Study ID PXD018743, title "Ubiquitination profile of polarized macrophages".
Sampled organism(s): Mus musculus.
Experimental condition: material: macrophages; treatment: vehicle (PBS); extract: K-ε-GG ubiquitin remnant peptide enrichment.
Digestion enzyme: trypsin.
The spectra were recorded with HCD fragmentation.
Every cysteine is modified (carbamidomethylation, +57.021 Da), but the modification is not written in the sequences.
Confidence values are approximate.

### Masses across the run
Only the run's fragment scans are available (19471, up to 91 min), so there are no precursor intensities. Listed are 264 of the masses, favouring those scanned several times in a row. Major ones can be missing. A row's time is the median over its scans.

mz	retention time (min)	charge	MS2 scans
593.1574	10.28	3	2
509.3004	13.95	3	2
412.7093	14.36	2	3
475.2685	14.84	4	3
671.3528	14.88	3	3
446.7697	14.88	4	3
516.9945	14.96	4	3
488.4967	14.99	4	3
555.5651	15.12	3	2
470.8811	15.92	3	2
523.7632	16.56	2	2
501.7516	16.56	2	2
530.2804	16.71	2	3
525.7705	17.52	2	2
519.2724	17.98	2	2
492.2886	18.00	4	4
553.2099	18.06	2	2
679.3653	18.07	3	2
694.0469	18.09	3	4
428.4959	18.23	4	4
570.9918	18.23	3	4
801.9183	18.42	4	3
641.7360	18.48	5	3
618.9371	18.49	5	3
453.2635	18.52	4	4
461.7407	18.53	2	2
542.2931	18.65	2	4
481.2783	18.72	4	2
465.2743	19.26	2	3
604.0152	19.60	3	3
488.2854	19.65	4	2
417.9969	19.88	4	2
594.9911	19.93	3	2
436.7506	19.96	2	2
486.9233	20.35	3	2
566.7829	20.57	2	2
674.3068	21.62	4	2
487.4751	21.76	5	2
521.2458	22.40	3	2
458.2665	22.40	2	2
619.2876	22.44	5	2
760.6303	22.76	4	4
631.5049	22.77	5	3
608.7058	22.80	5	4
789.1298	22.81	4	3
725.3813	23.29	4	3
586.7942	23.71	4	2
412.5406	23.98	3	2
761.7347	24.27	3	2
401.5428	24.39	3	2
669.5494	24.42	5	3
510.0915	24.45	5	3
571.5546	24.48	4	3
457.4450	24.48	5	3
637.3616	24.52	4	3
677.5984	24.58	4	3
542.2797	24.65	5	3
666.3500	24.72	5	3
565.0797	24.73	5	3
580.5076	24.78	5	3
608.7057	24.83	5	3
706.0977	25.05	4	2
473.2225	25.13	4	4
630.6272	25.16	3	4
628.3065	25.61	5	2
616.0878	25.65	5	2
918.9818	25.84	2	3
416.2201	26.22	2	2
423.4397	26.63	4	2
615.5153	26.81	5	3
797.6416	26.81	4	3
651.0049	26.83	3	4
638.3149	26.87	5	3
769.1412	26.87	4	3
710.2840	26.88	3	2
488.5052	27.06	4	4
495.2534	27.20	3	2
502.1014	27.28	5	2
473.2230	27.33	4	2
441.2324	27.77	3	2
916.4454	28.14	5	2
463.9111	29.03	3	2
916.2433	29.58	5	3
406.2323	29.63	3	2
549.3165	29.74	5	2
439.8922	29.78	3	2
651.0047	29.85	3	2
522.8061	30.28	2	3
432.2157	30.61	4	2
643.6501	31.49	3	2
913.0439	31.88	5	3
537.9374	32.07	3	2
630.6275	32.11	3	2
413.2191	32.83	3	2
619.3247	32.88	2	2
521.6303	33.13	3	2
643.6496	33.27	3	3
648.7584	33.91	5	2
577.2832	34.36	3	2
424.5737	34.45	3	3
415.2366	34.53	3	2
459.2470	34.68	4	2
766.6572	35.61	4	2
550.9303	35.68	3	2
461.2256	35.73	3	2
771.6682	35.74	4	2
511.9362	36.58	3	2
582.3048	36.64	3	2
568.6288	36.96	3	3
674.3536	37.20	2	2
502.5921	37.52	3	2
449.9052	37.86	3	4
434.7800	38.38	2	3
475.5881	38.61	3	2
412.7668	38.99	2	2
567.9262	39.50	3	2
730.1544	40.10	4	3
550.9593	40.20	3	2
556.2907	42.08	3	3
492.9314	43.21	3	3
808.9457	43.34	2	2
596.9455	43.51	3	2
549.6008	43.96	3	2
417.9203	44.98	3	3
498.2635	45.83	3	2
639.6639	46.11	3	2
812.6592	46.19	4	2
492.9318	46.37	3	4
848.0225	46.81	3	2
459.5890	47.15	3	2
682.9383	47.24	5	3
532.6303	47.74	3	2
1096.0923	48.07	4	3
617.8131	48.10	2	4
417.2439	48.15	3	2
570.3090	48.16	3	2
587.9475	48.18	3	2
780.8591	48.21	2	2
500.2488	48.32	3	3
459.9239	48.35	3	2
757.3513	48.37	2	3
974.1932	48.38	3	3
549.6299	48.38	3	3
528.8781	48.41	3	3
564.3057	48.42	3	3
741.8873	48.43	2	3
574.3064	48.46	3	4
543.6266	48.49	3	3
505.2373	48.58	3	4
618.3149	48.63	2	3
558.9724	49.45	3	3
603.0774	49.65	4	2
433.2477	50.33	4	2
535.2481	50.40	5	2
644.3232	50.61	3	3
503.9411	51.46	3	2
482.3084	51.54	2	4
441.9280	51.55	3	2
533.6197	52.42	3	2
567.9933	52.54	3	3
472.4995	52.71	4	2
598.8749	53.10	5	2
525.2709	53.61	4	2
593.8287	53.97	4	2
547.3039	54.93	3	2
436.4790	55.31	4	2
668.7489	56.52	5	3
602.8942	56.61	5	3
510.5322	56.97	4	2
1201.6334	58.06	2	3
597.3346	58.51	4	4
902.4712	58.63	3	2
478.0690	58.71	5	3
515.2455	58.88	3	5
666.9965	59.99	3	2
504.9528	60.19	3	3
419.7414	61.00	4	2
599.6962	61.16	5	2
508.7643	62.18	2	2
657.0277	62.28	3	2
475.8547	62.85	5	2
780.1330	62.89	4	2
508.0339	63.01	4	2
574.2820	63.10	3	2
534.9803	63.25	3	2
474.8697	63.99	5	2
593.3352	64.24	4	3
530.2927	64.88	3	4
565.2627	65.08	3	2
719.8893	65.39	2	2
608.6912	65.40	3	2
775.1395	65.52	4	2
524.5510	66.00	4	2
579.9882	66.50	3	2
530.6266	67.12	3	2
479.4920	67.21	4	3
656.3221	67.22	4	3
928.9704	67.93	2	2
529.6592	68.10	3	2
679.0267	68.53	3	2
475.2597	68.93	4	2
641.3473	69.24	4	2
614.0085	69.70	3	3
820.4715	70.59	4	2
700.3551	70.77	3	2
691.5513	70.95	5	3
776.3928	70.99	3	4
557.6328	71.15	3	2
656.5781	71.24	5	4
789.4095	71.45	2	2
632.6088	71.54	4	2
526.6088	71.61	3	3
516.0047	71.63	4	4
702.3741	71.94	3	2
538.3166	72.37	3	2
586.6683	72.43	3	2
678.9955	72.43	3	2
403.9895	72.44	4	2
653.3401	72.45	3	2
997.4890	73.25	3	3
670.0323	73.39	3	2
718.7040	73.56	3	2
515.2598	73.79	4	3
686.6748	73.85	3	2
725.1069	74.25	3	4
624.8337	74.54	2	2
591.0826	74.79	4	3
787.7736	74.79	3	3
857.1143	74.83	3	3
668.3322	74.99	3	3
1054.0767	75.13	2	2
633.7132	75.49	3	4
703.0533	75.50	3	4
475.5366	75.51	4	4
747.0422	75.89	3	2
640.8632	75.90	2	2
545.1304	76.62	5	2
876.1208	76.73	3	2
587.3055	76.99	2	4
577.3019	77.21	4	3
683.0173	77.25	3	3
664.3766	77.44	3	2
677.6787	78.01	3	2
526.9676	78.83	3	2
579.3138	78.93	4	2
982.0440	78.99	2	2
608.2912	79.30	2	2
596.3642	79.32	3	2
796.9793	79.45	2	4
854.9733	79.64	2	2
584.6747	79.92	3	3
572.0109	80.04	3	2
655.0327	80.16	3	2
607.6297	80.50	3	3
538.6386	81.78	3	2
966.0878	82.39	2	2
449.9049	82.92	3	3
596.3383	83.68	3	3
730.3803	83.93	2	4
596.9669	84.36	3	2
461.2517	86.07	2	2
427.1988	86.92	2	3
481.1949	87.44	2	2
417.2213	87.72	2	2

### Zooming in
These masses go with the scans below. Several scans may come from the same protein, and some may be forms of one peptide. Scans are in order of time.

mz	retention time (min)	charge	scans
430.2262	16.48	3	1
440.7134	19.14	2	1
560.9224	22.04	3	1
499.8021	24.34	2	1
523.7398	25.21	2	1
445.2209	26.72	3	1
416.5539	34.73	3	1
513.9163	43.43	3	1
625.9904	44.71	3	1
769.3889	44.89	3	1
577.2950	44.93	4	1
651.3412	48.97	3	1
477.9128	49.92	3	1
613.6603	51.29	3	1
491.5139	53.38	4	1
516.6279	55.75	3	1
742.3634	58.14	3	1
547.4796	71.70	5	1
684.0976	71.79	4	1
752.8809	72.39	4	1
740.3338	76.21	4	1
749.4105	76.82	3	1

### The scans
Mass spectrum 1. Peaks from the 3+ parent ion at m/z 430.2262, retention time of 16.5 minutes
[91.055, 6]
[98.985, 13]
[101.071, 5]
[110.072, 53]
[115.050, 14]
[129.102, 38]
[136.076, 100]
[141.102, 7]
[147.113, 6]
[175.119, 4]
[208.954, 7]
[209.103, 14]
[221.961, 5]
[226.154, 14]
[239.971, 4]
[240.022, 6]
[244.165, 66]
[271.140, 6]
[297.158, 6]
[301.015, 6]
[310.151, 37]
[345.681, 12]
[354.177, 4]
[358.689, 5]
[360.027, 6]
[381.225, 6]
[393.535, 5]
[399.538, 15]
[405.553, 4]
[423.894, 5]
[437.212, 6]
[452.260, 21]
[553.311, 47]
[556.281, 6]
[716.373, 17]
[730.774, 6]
Peaks accounted for: 136.076 -> Imm-Y | 244.165 -> y_2 | 110.072 -> Imm-H | 553.311 -> y_5 | 129.102 -> y_1-18 | 310.151 -> int(TAH) | 452.260 -> y_4 | 716.373 -> y_6 | 209.103 -> int(AH) | 226.154 -> y_2-18 | 381.225 -> y_3 | 147.113 -> y_1 | 101.071 -> a_1 | 358.689 -> y_6^2 | 354.177 -> b_2-17
Peptide: QK(+114.04)TTYTAHPK
Est. probability: 99%
Lower-ranked matches: none found
From: Hepatocyte growth factor-regulated tyrosine kinase substrate (Hgs, Q99LI8)

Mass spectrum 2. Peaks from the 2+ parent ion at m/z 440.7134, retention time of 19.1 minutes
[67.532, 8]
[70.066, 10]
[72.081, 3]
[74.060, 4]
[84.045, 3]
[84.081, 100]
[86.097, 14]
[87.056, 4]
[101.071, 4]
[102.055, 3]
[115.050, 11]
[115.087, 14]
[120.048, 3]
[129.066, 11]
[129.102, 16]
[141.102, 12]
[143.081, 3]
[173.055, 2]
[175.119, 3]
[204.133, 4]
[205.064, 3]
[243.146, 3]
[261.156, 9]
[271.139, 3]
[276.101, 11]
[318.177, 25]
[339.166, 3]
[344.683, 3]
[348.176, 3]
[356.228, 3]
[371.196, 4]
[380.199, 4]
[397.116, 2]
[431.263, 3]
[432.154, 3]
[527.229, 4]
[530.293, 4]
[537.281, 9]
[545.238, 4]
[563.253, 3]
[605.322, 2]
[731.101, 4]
Peaks accounted for: 318.177 -> y_2 | 86.097 -> Imm-L/I | 129.066 -> b_2 | 276.101 -> b_3 | 545.238 -> b_6-18 | 530.293 -> int(SSLK(+114.04)) | 101.071 -> a_2 | 563.253 -> b_6 | 432.154 -> b_5-18 | 431.263 -> y_3 | 605.322 -> y_5
Peptide: AGM(+15.99)SSLK(+114.04)G
Est. probability: 99%
Lower-ranked matches: none found
From: T-complex protein 1 subunit zeta (Cct6a, P80317)

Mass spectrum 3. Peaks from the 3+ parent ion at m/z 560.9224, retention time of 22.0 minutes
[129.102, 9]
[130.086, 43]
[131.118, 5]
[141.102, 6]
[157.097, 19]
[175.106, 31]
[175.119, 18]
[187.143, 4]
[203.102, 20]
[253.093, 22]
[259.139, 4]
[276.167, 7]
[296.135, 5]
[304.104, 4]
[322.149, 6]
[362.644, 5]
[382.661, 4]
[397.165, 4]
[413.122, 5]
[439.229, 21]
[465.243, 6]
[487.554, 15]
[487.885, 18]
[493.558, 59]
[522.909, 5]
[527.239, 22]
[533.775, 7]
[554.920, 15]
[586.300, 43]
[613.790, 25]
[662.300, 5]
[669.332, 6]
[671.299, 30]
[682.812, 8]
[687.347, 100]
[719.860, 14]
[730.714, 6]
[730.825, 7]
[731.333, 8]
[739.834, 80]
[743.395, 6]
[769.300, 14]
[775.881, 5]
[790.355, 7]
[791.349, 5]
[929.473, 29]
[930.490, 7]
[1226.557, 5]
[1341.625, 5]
Peaks accounted for: 687.347 -> y_5 | 739.834 -> y_10^2 | 493.558 -> y_10^3 | 586.300 -> y_4 | 175.106 -> a_2 | 671.299 -> y_9^2 | 929.473 -> y_6 | 613.790 -> y_8^2 | 253.093 -> int(HD) | 527.239 -> y_11^3 | 439.229 -> y_3 | 203.102 -> b_2 | 175.119 -> y_1 | 554.920 -> precursor-18^3 | 731.333 -> y_10-18^2+i | 533.775 -> y_7^2 | 730.825 -> y_10-18^2 | 790.355 -> y_11^2 | 276.167 -> y_2 | 322.149 -> b_3-18 | 465.243 -> y_6^2 | 669.332 -> y_5-18 | 662.300 -> y_9-18^2 | 1226.557 -> y_8 | 413.122 -> int(HDC) | 259.139 -> y_2-17
Peptide: TTHDCHK(+114.04)TFYTR
Est. probability: 99%
Lower-ranked matches: none found
From: ARL14 effector protein (Arl14ep, Q8BIX3)

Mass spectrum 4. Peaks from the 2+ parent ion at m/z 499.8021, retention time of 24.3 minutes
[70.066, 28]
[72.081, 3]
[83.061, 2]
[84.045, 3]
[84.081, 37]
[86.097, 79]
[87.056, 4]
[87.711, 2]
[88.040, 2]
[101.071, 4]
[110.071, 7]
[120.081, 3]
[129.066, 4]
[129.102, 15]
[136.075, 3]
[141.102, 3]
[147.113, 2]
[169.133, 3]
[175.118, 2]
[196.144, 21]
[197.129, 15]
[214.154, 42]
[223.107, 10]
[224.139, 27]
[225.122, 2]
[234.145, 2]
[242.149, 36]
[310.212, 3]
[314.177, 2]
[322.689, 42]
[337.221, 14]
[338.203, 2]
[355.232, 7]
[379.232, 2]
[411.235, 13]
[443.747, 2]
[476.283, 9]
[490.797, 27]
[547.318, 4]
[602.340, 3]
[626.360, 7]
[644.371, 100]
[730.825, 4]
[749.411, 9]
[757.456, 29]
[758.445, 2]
Peaks accounted for: 644.371 -> y_5 | 86.097 -> Imm-L/I | 322.689 -> y_5^2 | 214.154 -> a_2 | 84.081 -> Imm-K-17 | 242.149 -> b_2 | 757.456 -> y_6 | 70.066 -> Imm-P | 224.139 -> b_2-18 | 490.797 -> precursor-18^2 | 129.102 -> y_1-18 | 337.221 -> b_3-18 | 411.235 -> int(PAK(+114.04)) | 476.283 -> y_3 | 355.232 -> b_3 | 626.360 -> y_5-18 | 547.318 -> y_4 | 101.071 -> a_1 | 84.045 -> Imm-Q-17 | 147.113 -> y_1 | 314.177 -> y_5-17^2 | 379.232 -> y_6^2 | 234.145 -> y_2 | 225.122 -> b_2-17
Peptide: QIIPAK(+114.04)SK
Est. probability: 99%
Lower-ranked matches: none found
From: ARL14 effector protein (Arl14ep, Q8BIX3)

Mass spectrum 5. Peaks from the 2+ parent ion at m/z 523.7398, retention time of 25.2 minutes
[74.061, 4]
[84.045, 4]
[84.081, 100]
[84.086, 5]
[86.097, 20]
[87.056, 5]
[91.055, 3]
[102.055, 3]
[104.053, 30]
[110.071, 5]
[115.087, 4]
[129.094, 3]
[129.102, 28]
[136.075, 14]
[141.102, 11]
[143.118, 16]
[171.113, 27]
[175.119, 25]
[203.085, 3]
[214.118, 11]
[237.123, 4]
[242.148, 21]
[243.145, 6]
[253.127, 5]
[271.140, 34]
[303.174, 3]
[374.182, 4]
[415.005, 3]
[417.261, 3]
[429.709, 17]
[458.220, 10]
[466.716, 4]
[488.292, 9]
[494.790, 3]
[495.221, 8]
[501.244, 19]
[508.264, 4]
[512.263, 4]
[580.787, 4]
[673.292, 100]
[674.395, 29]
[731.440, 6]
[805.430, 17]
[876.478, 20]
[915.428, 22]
Peaks accounted for: 673.292 -> y_5 | 104.053 -> Imm-M | 175.119 -> y_1 | 915.428 -> y_6 | 501.244 -> y_3 | 136.075 -> Imm-Y | 458.220 -> y_6^2 | 374.182 -> b_2
Peptide: MK(+114.04)GDYYR
Est. probability: 90%
Lower-ranked matches: none found
From: 14-3-3 protein zeta/delta (Ywhaz, P63101) (or a close relative)

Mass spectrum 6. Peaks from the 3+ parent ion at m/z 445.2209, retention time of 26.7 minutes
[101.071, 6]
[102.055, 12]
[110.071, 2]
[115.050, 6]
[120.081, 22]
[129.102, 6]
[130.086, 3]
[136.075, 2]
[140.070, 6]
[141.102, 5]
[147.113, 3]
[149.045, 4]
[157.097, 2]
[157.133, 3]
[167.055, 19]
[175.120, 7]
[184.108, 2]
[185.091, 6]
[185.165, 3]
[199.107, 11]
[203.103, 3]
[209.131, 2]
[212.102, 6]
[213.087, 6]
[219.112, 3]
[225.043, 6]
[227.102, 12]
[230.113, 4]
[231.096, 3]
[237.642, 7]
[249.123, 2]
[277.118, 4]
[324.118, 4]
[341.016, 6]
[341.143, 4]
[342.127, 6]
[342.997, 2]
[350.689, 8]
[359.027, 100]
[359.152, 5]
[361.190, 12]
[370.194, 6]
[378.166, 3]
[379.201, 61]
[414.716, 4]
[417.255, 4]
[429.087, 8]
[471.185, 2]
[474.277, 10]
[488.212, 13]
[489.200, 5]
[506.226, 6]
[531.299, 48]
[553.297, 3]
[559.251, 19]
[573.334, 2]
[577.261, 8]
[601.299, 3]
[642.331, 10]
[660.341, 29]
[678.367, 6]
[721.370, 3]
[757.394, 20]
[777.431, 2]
Peaks accounted for: 379.201 -> y_6^2 | 531.299 -> y_4 | 660.341 -> y_5 | 120.081 -> Imm-F | 757.394 -> y_6 | 559.251 -> b_5-18 | 488.212 -> b_4-18 | 227.102 -> int(PE) | 102.055 -> Imm-E | 199.107 -> int(PE-28) | 642.331 -> y_5-18 | 474.277 -> y_3 | 577.261 -> b_5 | 175.120 -> y_1 | 237.642 -> y_3^2 | 342.127 -> b_3-17 | 212.102 -> b_2-18 | 101.071 -> a_1 | 115.050 -> int(GG) | 506.226 -> b_4 | 370.194 -> y_6-18^2 | 213.087 -> b_2-17 | 489.200 -> b_4-17 | 359.152 -> b_3 | 414.716 -> y_7^2 | 230.113 -> b_2 | 341.143 -> b_3-18 | 277.118 -> int(EF) | 417.255 -> y_2 | 378.166 -> int(TEF) | 203.103 -> int(TE-28) | 231.096 -> int(TE) | 219.112 -> int(FA) | 249.123 -> int(EF-28) | 209.131 -> y_2^2
Peptide: QTEFAPEGGK(+114.04)R
Est. probability: 99%
Lower-ranked matches: none found
From: ARL14 effector protein (Arl14ep, Q8BIX3)

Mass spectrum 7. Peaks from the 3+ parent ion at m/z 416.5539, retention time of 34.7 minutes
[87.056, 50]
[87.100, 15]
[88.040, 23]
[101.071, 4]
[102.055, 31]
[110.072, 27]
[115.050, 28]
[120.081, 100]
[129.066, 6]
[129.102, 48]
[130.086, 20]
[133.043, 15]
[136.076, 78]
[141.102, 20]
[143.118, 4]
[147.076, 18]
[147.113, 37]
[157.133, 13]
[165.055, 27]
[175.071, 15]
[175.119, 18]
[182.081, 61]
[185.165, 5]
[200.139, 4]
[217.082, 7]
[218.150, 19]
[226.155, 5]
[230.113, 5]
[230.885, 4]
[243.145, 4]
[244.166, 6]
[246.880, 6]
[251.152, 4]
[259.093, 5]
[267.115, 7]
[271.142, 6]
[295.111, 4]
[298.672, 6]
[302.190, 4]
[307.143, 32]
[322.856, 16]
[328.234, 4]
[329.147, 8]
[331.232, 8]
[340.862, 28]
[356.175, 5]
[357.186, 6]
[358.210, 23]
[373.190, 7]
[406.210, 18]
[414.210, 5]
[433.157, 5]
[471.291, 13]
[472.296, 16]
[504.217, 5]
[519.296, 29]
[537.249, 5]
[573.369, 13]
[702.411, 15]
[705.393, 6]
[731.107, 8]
Peaks accounted for: 129.102 -> y_1-18 | 147.113 -> y_1 | 102.055 -> Imm-E | 130.086 -> y_1-17 | 218.150 -> y_2 | 147.076 -> a_2 | 702.411 -> y_5 | 175.071 -> b_2 | 573.369 -> y_4 | 331.232 -> y_3 | 433.157 -> b_4 | 200.139 -> y_2-18
Peptide: SSEEIEK(+114.04)LAK
Est. probability: 90%
Lower-ranked matches: none found
From: Glycerol kinase (Gk, Q64516)

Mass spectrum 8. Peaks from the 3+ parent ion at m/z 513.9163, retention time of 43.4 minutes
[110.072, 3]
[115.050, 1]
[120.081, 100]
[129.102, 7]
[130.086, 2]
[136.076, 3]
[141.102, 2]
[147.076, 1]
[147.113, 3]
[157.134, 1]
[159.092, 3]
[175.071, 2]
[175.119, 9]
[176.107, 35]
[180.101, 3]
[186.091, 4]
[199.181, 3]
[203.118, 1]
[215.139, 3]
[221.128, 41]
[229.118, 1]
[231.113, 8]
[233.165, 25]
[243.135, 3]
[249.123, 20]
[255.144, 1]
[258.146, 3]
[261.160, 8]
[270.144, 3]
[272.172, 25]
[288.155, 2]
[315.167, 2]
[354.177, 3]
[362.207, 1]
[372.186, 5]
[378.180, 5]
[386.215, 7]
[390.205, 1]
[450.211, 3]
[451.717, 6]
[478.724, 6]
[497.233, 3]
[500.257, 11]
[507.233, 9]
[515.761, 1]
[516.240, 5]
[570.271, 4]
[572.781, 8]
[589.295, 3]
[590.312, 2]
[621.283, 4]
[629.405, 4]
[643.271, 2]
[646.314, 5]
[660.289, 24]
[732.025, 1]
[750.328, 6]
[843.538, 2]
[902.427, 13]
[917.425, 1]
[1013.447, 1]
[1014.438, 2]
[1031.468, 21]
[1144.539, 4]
Peaks accounted for: 120.081 -> Imm-F | 221.128 -> a_2 | 233.165 -> int(FI-28) | 272.172 -> y_2 | 660.289 -> y_5 | 1031.468 -> y_7 | 249.123 -> b_2 | 902.427 -> y_6 | 500.257 -> y_4 | 175.119 -> y_1 | 507.233 -> y_7-18^2 | 572.781 -> y_8^2 | 261.160 -> int(FI) | 231.113 -> b_2-18 | 386.215 -> y_3 | 451.717 -> y_6^2 | 516.240 -> y_7^2 | 378.180 -> b_3-18 | 646.314 -> y_9^2 | 372.186 -> int(EK(+114.04)) | 243.135 -> int(IE) | 354.177 -> int(EK(+114.04)-18) | 215.139 -> int(IE-28) | 1014.438 -> y_7-17 | 255.144 -> y_2-17 | 390.205 -> int(FIE) | 362.207 -> int(TFI)
Peptide: FTFIEK(+114.04)CNNPR
Est. probability: 99%
Lower-ranked matches: none found
From: T-complex protein 1 subunit zeta (Cct6a, P80317)

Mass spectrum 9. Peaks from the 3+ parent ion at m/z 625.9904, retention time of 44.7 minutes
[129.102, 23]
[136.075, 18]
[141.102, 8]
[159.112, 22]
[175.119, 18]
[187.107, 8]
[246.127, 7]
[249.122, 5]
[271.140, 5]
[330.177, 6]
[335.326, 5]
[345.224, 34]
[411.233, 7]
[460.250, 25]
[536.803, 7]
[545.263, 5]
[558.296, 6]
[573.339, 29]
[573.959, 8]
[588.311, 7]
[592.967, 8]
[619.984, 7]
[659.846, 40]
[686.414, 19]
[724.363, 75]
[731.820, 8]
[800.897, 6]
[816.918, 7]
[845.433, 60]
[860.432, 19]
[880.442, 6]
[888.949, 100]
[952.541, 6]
Peaks accounted for: 888.949 -> y_14^2 | 724.363 -> y_12^2 | 845.433 -> y_13^2 | 659.846 -> y_11^2 | 345.224 -> y_3 | 573.339 -> y_5 | 460.250 -> y_4 | 159.112 -> a_2 | 686.414 -> y_6 | 175.119 -> y_1 | 592.967 -> y_14^3 | 187.107 -> b_2 | 619.984 -> precursor-18^3 | 411.233 -> b_3-18 | 536.803 -> y_9^2 | 330.177 -> int(SK(+114.04)) | 880.442 -> y_14-17^2
Peptide: VSK(+114.04)EMDRETLIDVAR
Est. probability: 99%
Lower-ranked matches: none found
From: T-complex protein 1 subunit zeta (Cct6a, P80317)

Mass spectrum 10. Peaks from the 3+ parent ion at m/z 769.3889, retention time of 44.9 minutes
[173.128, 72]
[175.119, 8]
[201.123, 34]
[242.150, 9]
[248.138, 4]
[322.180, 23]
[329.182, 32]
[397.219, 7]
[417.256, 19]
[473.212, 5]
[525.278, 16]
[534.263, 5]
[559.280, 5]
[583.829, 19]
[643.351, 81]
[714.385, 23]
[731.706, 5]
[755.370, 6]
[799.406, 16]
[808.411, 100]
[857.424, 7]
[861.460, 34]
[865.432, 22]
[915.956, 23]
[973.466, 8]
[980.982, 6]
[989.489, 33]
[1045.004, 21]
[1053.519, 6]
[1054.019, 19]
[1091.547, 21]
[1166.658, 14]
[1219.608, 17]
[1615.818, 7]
Peaks accounted for: 808.411 -> y_14^2 | 643.351 -> y_6 | 173.128 -> a_2 | 861.460 -> y_8 | 201.123 -> b_2 | 989.489 -> y_17^2 | 329.182 -> b_3 | 322.180 -> y_6^2 | 915.956 -> y_16^2 | 714.385 -> y_7 | 865.432 -> y_15^2 | 1091.547 -> y_10 | 1045.004 -> y_18-17^2 | 417.256 -> y_4 | 1219.608 -> y_11 | 525.278 -> int(PGK(+114.04)Q) | 799.406 -> y_14-18^2 | 242.150 -> int(LQ) | 175.119 -> y_1 | 973.466 -> y_9-17 | 1615.818 -> y_14 | 397.219 -> int(PGK(+114.04)) | 980.982 -> y_17-17^2 | 1053.519 -> y_18^2 | 755.370 -> int(PGK(+114.04)QTE)
Peptide: SLQFTNPGK(+114.04)QTEFAPEGGKR
Est. probability: 99%
Lower-ranked matches: none found
From: ARL14 effector protein (Arl14ep, Q8BIX3)

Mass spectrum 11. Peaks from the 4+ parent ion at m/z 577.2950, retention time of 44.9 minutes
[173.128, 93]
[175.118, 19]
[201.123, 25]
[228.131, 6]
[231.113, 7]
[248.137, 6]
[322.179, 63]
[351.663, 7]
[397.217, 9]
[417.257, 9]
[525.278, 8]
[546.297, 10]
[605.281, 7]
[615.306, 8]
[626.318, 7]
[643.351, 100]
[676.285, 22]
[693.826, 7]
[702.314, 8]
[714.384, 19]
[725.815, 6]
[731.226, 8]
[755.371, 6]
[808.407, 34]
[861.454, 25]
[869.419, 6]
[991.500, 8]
The same neutral mass as scan 10, at another charge and at about the same time. The peaks in common include that scan's b_2, y_1, y_4, y_6, y_6^2, y_7, y_8 and y_14^2.
Peaks accounted for: 643.351 -> y_6 | 173.128 -> a_2 | 322.179 -> y_6^2 | 808.407 -> y_14^2 | 861.454 -> y_8 | 201.123 -> b_2 | 175.118 -> y_1 | 714.384 -> y_7 | 546.297 -> y_5 | 417.257 -> y_4 | 397.217 -> int(PGK(+114.04)) | 525.278 -> int(PGK(+114.04)Q) | 626.318 -> y_6-17
Peptide: SLQFTNPGK(+114.04)QTEFAPEGGKR
Est. probability: 90%
Lower-ranked matches: none found
From: ARL14 effector protein (Arl14ep, Q8BIX3)

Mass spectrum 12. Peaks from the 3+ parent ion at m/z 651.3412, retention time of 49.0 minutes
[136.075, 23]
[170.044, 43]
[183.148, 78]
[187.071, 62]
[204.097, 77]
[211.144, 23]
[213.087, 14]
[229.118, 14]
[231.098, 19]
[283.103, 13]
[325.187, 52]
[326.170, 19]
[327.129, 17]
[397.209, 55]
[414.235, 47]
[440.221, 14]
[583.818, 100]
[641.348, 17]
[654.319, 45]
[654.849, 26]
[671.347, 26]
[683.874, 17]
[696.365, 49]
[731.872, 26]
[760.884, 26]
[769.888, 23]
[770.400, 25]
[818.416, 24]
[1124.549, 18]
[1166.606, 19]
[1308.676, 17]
Peaks accounted for: 183.148 -> int(PL-28) | 204.097 -> y_2 | 187.071 -> y_2-17 | 397.209 -> y_4-17 | 325.187 -> int(PLN) | 696.365 -> b_12-18^2 | 414.235 -> y_4 | 654.319 -> b_6 | 654.849 -> b_11^2 | 760.884 -> b_13-18^2 | 818.416 -> b_14^2 | 769.888 -> b_13^2 | 211.144 -> int(PL) | 231.098 -> int(TE) | 1124.549 -> b_9 | 641.348 -> y_11-17^2 | 1308.676 -> b_11 | 213.087 -> int(TE-18) | 229.118 -> int(VE) | 440.221 -> b_7-17^2
Peptide: KPENNAK(+114.04)VEALTEPLNA
Est. probability: 75%
Lower-ranked matches: K(+114.04)PENNAKVEALTEPLNA [10%]
From: CKLF-like MARVEL transmembrane domain-containing protein 6 (Cmtm6, Q9CZ69)

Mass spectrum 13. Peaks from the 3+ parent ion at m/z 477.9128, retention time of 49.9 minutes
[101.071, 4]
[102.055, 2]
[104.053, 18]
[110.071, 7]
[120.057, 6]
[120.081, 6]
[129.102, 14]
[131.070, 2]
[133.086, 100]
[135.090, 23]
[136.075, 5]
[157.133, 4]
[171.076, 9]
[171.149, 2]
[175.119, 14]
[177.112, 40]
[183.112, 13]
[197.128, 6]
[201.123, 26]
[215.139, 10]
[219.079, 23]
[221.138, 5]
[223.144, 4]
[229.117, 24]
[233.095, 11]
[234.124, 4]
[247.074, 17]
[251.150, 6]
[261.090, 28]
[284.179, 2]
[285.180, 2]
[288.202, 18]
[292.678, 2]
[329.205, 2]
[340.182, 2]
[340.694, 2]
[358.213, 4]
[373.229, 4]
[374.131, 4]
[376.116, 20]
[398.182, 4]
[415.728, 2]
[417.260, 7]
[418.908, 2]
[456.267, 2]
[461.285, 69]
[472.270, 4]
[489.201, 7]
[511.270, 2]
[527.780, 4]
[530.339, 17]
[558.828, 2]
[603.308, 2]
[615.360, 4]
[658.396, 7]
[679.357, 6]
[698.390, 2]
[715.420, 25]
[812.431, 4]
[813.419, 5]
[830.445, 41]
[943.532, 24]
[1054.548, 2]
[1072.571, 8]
Peaks accounted for: 830.445 -> y_6 | 201.123 -> a_2 | 715.420 -> y_5 | 229.117 -> b_2 | 943.532 -> y_7 | 376.116 -> int(DME) | 288.202 -> y_2 | 104.053 -> Imm-M | 530.339 -> y_3 | 175.119 -> y_1 | 1072.571 -> y_8 | 489.201 -> b_4 | 658.396 -> y_4 | 813.419 -> y_6-17 | 358.213 -> y_5^2 | 472.270 -> y_7^2 | 101.071 -> Imm-Q | 812.431 -> y_6-18 | 527.780 -> y_8-18^2 | 698.390 -> y_5-17 | 415.728 -> y_6^2 | 102.055 -> Imm-E
Peptide: LDMEIDGQK(+114.04)LR
Est. probability: 99%
Lower-ranked matches: none found
From: SWI/SNF-related matrix-associated actin-dependent regulator of chromatin subfamily B member 1 (Smarcb1, Q9Z0H3)

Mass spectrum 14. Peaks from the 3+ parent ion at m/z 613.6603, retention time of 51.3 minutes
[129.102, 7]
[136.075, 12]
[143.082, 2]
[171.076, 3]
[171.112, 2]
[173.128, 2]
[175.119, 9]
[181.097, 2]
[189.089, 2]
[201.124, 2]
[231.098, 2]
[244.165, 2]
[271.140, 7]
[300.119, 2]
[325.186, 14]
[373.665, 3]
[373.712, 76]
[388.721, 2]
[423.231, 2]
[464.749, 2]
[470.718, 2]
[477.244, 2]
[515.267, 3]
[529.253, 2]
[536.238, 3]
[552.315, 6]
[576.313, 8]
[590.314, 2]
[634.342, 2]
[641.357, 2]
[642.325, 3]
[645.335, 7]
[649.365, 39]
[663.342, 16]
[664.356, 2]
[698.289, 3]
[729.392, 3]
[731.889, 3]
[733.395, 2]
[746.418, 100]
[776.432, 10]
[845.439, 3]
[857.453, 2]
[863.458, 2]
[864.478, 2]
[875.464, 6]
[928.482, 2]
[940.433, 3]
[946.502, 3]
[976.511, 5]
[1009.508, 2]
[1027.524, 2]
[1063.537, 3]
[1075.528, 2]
Peaks accounted for: 746.418 -> y_6 | 373.712 -> y_6^2 | 649.365 -> y_5 | 663.342 -> b_5 | 325.186 -> y_5^2 | 136.075 -> Imm-Y | 776.432 -> b_6 | 175.119 -> y_1 | 576.313 -> b_4 | 645.335 -> b_5-18 | 875.464 -> y_7 | 552.315 -> y_4 | 976.511 -> y_8 | 729.392 -> y_6-17 | 171.076 -> int(ST-18) | 1063.537 -> y_9 | 845.439 -> b_7-18 | 946.502 -> b_8-18 | 423.231 -> b_7-18^2 | 231.098 -> int(TE) | 173.128 -> int(SI-28) | 388.721 -> b_6^2 | 863.458 -> b_7 | 1075.528 -> b_9-18 | 857.453 -> y_7-18 | 477.244 -> b_3 | 189.089 -> int(ST) | 171.112 -> int(AV) | 201.124 -> int(SI)
Peptide: YK(+114.04)AVSISTEPPTYLR
Est. probability: 99%
Lower-ranked matches: none found
From: SWI/SNF-related matrix-associated actin-dependent regulator of chromatin subfamily B member 1 (Smarcb1, Q9Z0H3)

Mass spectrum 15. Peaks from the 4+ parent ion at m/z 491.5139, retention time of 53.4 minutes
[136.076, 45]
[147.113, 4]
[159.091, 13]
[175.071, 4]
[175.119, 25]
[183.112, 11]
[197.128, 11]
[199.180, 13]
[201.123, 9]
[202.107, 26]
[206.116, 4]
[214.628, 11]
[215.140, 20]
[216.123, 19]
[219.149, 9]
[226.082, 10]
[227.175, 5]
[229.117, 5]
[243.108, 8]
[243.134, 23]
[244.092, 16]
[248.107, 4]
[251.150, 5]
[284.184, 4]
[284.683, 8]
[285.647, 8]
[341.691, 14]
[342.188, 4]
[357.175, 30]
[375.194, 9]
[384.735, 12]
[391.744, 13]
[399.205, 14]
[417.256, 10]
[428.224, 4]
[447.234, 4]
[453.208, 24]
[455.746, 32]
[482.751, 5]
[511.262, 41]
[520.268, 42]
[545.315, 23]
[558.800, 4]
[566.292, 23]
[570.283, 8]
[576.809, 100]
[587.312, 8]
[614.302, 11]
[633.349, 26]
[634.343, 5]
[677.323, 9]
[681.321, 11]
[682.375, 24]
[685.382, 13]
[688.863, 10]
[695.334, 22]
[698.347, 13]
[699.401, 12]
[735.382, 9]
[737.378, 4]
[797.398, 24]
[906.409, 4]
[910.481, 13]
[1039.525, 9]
Peaks accounted for: 576.809 -> y_8^2 | 520.268 -> y_7^2 | 511.262 -> y_7-18^2 | 455.746 -> y_6^2 | 357.175 -> b_3 | 633.349 -> y_9^2 | 175.119 -> y_1 | 682.375 -> y_4 | 797.398 -> y_5 | 243.134 -> int(LE) | 545.315 -> y_3 | 215.140 -> int(LE-28) | 244.092 -> int(DQ) | 341.691 -> y_4^2 | 399.205 -> y_5^2 | 910.481 -> y_6 | 698.347 -> b_6 | 199.180 -> int(LL-28) | 681.321 -> b_6-17 | 688.863 -> y_10-17^2 | 417.256 -> y_2 | 1039.525 -> y_7 | 201.123 -> a_2 | 570.283 -> b_5 | 243.108 -> int(NQ) | 227.175 -> int(LL) | 229.117 -> b_2 | 447.234 -> y_6-17^2
Peptide: IDQVNQLLELDHQK(+114.04)R
Est. probability: 99%
Lower-ranked matches: none found
From: COP9 signalosome complex subunit 2 (Cops2, P61202)

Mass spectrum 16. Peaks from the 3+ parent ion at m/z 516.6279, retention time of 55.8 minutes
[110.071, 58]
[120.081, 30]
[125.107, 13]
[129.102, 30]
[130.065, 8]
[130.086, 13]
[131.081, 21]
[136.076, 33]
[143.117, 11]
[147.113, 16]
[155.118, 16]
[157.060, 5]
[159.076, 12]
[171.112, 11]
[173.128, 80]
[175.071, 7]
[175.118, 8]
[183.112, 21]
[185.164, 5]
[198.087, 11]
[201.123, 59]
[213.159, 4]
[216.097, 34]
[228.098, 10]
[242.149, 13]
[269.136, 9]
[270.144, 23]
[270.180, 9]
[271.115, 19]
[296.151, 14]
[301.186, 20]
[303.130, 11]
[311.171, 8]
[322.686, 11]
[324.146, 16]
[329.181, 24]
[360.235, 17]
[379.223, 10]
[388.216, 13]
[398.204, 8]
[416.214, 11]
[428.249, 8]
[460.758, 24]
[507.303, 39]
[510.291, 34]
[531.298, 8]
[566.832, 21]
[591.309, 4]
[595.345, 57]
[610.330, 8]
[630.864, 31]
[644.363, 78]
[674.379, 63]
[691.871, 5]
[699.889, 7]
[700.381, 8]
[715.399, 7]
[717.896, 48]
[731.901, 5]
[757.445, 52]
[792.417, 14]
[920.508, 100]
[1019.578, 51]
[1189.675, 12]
Peaks accounted for: 920.508 -> y_7 | 173.128 -> a_2 | 644.363 -> y_5 | 674.379 -> y_12^2 | 201.123 -> b_2 | 110.071 -> Imm-H | 595.345 -> y_10^2 | 757.445 -> y_6 | 1019.578 -> y_8 | 717.896 -> y_13^2 | 507.303 -> y_4 | 216.097 -> int(SAG) | 510.291 -> y_8^2 | 136.076 -> Imm-Y | 630.864 -> y_11^2 | 120.081 -> Imm-F | 129.102 -> y_1-18 | 460.758 -> y_7^2 | 329.181 -> int(SAGL) | 270.144 -> b_3-18 | 131.081 -> int(SA-28) | 183.112 -> b_2-18 | 566.832 -> y_9^2 | 360.235 -> y_3 | 147.113 -> y_1 | 388.216 -> a_5 | 130.086 -> y_1-17 | 242.149 -> int(AGL) | 1189.675 -> y_10 | 159.076 -> int(SA) | 416.214 -> b_5 | 198.087 -> int(SAG-18) | 143.117 -> int(GL-28) | 303.130 -> int(SSAG) | 171.112 -> int(GL) | 322.686 -> y_5^2 | 379.223 -> y_6^2 | 270.180 -> int(GLV) | 398.204 -> b_5-18 | 175.071 -> int(SS) | 185.164 -> int(LV-28) | 157.060 -> int(SS-18) | 213.159 -> int(LV)
Peptide: LSSAGLVYLHFGRK
Est. probability: 99%
Lower-ranked matches: none found
From: MYG1 exonuclease (Myg1, Q9JK81)

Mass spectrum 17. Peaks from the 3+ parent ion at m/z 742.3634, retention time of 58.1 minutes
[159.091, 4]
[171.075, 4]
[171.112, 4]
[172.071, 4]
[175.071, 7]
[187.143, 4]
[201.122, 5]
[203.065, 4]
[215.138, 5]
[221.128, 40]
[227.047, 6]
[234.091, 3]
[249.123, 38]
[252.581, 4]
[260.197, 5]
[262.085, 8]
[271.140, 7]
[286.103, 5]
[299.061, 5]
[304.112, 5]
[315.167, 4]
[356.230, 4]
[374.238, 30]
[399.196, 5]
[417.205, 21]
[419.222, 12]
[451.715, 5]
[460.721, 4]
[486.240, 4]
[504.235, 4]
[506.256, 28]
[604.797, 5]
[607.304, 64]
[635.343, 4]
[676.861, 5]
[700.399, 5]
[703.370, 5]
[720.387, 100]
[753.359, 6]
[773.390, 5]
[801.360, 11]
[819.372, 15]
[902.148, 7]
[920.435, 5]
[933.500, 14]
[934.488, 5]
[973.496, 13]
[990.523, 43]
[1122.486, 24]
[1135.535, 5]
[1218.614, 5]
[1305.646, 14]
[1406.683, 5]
Peaks accounted for: 720.387 -> y_7 | 607.304 -> y_6 | 990.523 -> y_10 | 506.256 -> y_5 | 1122.486 -> b_10 | 417.205 -> b_3 | 819.372 -> b_7 | 933.500 -> y_9 | 1305.646 -> y_13 | 973.496 -> y_10-17 | 419.222 -> y_4 | 801.360 -> b_7-18 | 271.140 -> int(GNV) | 175.071 -> b_2 | 753.359 -> b_14^2 | 215.138 -> int(LT) | 920.435 -> b_8 | 286.103 -> int(TSD-18) | 1218.614 -> y_12 | 399.196 -> b_3-18 | 201.122 -> y_2-17 | 304.112 -> int(TSD) | 703.370 -> y_7-17 | 451.715 -> b_8-18^2 | 187.143 -> int(LT-28) | 460.721 -> b_8^2 | 486.240 -> b_4-18 | 315.167 -> y_3-17 | 171.112 -> int(LG) | 504.235 -> b_4 | 172.071 -> int(GN) | 203.065 -> int(SD)
Peptide: SSK(+114.04)SSDLTSDLGNVLTSSNAK
Est. probability: 90%
Lower-ranked matches: none found
From: Acyl-CoA-binding domain-containing protein 5 (Acbd5, Q5XG73)

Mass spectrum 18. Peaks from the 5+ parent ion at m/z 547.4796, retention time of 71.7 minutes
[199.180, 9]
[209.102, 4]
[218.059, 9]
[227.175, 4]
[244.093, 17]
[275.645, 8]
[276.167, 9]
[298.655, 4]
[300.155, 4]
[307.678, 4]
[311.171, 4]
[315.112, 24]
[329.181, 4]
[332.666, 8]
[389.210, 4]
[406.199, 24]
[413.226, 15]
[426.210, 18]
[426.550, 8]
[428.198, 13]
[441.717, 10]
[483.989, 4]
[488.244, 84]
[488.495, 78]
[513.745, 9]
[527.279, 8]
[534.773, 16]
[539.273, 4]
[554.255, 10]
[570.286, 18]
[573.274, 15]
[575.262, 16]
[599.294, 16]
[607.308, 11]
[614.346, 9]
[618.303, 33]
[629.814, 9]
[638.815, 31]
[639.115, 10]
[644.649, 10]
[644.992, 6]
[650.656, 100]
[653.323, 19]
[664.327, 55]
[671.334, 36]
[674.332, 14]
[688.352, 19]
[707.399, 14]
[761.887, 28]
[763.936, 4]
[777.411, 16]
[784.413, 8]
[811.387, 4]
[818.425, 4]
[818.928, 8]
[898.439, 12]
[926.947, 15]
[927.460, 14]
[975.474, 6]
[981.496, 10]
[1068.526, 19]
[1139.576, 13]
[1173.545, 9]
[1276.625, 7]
Peaks accounted for: 650.656 -> y_18^3 | 664.327 -> y_6 | 671.334 -> b_7 | 618.303 -> y_17^3 | 638.815 -> y_12^2 | 761.887 -> y_14^2 | 315.112 -> int(PGC) | 653.323 -> b_7-18 | 688.352 -> y_13^2 | 1068.526 -> y_10 | 570.286 -> y_11^2 | 426.210 -> y_12^3 | 244.093 -> int(DQ) | 599.294 -> y_16^3 | 777.411 -> y_7 | 534.773 -> y_10^2 | 575.262 -> int(PGCIF) | 926.947 -> y_17^2 | 413.226 -> y_3 | 674.332 -> int(PGCIFV) | 1139.576 -> y_11 | 428.198 -> int(IPGC) | 898.439 -> y_16^2 | 607.308 -> y_5 | 981.496 -> y_9 | 629.814 -> y_12-18^2 | 276.167 -> y_2 | 218.059 -> int(GC) | 527.279 -> b_5 | 332.666 -> y_6^2 | 784.413 -> b_8 | 275.645 -> y_4^2 | 1276.625 -> y_12 | 975.474 -> y_18^2 | 300.155 -> b_3 | 818.425 -> y_15^2 | 209.102 -> int(HA) | 389.210 -> y_7^2
Peptide: ALDQVSGIPGCIFVHASGFIGGHHTR
Est. probability: 99%
Lower-ranked matches: none found
From: MYG1 exonuclease (Myg1, Q9JK81)

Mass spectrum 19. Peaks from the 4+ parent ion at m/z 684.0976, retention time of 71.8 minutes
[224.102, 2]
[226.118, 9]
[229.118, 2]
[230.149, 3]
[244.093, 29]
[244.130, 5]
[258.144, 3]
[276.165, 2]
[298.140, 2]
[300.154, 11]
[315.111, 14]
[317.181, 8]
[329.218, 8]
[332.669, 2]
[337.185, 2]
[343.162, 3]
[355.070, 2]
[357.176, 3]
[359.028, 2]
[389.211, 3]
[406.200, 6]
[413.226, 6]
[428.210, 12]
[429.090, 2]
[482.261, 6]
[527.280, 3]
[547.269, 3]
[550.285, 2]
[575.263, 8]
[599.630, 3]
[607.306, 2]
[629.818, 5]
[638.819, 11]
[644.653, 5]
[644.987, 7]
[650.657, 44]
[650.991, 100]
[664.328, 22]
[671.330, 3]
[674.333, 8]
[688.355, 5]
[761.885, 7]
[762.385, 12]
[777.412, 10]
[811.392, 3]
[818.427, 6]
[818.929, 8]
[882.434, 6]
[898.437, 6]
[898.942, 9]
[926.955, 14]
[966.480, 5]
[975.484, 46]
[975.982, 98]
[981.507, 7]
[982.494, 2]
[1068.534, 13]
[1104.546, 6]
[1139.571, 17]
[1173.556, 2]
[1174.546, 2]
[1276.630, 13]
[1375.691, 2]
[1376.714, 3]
The same neutral mass as scan 18, in a different charge state and at about the same time. The peaks in common include that scan's y_12^2, y_13^2, y_14^2, y_15^2, y_16^2, y_17^2, y_18^2 and y_18^3.
Peaks accounted for: 650.991 -> y_18^3+i | 975.982 -> y_18^2+i | 975.484 -> y_18^2 | 650.657 -> y_18^3 | 244.093 -> int(DQ) | 664.328 -> y_6 | 1139.571 -> y_11 | 315.111 -> int(PGC) | 926.955 -> y_17^2 | 1276.630 -> y_12 | 1068.534 -> y_10 | 762.385 -> y_14^2+i | 428.210 -> b_4 | 638.819 -> y_12^2 | 300.154 -> b_3 | 777.412 -> y_7 | 898.942 -> y_16^2+i | 226.118 -> int(VSG-18) | 818.929 -> y_15^2+i | 674.333 -> int(PGCIFV) | 575.263 -> int(PGCIF) | 761.885 -> y_14^2 | 981.507 -> y_9 | 898.437 -> y_16^2 | 818.427 -> y_15^2 | 413.226 -> y_3 | 688.355 -> y_13^2 | 629.818 -> y_12-18^2 | 966.480 -> y_18-18^2 | 244.130 -> int(VSG) | 527.280 -> b_5 | 357.176 -> int(LDQ) | 343.162 -> int(DQV) | 389.211 -> y_7^2 | 671.330 -> b_7 | 258.144 -> int(SGI) | 332.669 -> y_6^2 | 276.165 -> y_2 | 229.118 -> int(LD) | 607.306 -> y_5 | 1375.691 -> y_13 | 550.285 -> y_4
Peptide: ALDQVSGIPGCIFVHASGFIGGHHTR
Est. probability: 99%
Lower-ranked matches: none found
From: MYG1 exonuclease (Myg1, Q9JK81)

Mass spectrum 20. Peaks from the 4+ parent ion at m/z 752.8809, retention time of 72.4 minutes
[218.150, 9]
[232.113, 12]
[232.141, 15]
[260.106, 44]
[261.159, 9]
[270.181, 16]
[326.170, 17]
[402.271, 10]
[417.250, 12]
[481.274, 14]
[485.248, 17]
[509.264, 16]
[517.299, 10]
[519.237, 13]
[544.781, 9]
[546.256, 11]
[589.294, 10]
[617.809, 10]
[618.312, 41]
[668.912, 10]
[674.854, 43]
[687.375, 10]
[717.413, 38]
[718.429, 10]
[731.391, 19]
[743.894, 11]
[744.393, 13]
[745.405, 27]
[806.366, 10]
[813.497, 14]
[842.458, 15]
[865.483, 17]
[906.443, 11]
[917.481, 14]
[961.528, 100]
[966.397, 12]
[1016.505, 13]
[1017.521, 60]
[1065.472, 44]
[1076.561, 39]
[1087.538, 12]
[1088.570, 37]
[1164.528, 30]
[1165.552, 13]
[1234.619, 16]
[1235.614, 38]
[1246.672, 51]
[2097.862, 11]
Peaks accounted for: 961.528 -> y_9 | 1246.672 -> y_12 | 1065.472 -> b_10 | 260.106 -> b_2 | 1076.561 -> y_10 | 717.413 -> y_7 | 1164.528 -> b_11 | 326.170 -> int(IDP) | 481.274 -> y_9^2 | 966.397 -> b_9 | 232.113 -> a_2 | 402.271 -> y_4 | 517.299 -> y_5 | 218.150 -> y_2
Peptide: VCGDSDKGFVVIN(+0.98)QK(+114.04)GIDPFSLDALAK
Est. probability: 75%
Lower-ranked matches: VCGDSDKGFVVINQ(+0.98)K(+114.04)GIDPFSLDALAK [15%]
From: T-complex protein 1 subunit zeta (Cct6a, P80317)

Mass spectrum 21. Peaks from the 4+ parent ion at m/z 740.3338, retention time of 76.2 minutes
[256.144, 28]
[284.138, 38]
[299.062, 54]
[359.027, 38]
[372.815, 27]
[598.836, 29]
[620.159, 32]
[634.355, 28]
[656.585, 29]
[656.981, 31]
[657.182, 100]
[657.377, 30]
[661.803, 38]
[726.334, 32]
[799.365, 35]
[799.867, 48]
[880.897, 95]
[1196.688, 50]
Peaks accounted for: none made
Peptide: none found

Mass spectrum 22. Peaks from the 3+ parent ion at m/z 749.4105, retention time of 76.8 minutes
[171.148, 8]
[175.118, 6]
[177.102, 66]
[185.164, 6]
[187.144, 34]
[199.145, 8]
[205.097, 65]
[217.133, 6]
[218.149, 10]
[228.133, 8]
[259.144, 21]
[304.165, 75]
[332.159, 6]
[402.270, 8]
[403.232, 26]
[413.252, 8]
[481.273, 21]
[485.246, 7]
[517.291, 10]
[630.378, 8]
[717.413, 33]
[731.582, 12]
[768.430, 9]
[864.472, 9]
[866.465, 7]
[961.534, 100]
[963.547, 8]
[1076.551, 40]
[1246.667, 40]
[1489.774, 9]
Peaks accounted for: 961.534 -> y_9 | 304.165 -> b_3 | 177.102 -> a_2 | 205.097 -> b_2 | 1246.667 -> y_12 | 1076.551 -> y_10 | 717.413 -> y_7 | 403.232 -> b_4 | 481.273 -> y_9^2 | 517.291 -> y_5 | 218.149 -> y_2 | 864.472 -> y_8 | 630.378 -> y_6 | 171.148 -> int(VV-28) | 199.145 -> int(VV) | 228.133 -> int(IN) | 402.270 -> y_4 | 413.252 -> int(K(+114.04)GI) | 485.246 -> int(NQK(+114.04)) | 332.159 -> int(PFS)
Peptide: GFVVINQK(+114.04)GIDPFSLDALAK
Est. probability: 99%
Lower-ranked matches: none found
From: T-complex protein 1 subunit zeta (Cct6a, P80317)

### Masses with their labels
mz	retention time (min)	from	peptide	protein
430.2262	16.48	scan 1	QK(+114.04)TTYTAHPK	Hgs
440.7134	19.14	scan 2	AGM(+15.99)SSLK(+114.04)G	Cct6a
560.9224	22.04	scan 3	TTHDCHK(+114.04)TFYTR	Arl14ep
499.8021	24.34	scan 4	QIIPAK(+114.04)SK	Arl14ep
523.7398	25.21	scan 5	MK(+114.04)GDYYR	Ywhaz (or a close relative)
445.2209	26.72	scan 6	QTEFAPEGGK(+114.04)R	Arl14ep
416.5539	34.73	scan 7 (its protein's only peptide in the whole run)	SSEEIEK(+114.04)LAK	Gk (rests on one peptide)
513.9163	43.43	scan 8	FTFIEK(+114.04)CNNPR	Cct6a
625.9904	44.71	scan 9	VSK(+114.04)EMDRETLIDVAR	Cct6a
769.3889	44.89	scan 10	SLQFTNPGK(+114.04)QTEFAPEGGKR	Arl14ep
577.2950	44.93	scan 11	SLQFTNPGK(+114.04)QTEFAPEGGKR	Arl14ep
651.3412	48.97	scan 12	KPENNAK(+114.04)VEALTEPLNA (site uncertain)	Cmtm6
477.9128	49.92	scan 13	LDMEIDGQK(+114.04)LR	Smarcb1
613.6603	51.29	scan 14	YK(+114.04)AVSISTEPPTYLR	Smarcb1
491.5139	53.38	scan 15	IDQVNQLLELDHQK(+114.04)R	Cops2
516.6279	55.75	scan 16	LSSAGLVYLHFGRK	Myg1
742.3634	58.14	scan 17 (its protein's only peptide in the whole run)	SSK(+114.04)SSDLTSDLGNVLTSSNAK	Acbd5 (rests on one peptide)
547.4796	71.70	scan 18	ALDQVSGIPGCIFVHASGFIGGHHTR	Myg1
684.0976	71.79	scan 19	ALDQVSGIPGCIFVHASGFIGGHHTR	Myg1
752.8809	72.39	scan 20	VCGDSDKGFVVIN(+0.98)QK(+114.04)GIDPFSLDALAK (uncertain)	Cct6a
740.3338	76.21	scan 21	unassigned	-
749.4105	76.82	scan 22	GFVVINQK(+114.04)GIDPFSLDALAK	Cct6a

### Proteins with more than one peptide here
- Scans 2, 8, 9, 20 and 22: 5 peptides of T-complex protein 1 subunit zeta (Cct6a, P80317). These scans cover residues 139-153, 281-307, 360-370 and 524-531 of its 531 residues.
- Scans 3, 4, 6, 10 and 11: 4 peptides of ARL14 effector protein (Arl14ep, Q8BIX3). These scans cover residues 12-23, 150-169 and 185-192 of its 276 residues.
- Scans 13 and 14: 2 peptides of SWI/SNF-related matrix-associated actin-dependent regulator of chromatin subfamily B member 1 (Smarcb1, Q9Z0H3). These scans cover residues 107-121 and 191-201 of its 385 residues.
- Scans 16, 18 and 19: 2 peptides of MYG1 exonuclease (Myg1, Q9JK81). These scans cover residues 128-141 and 329-354 of its 380 residues.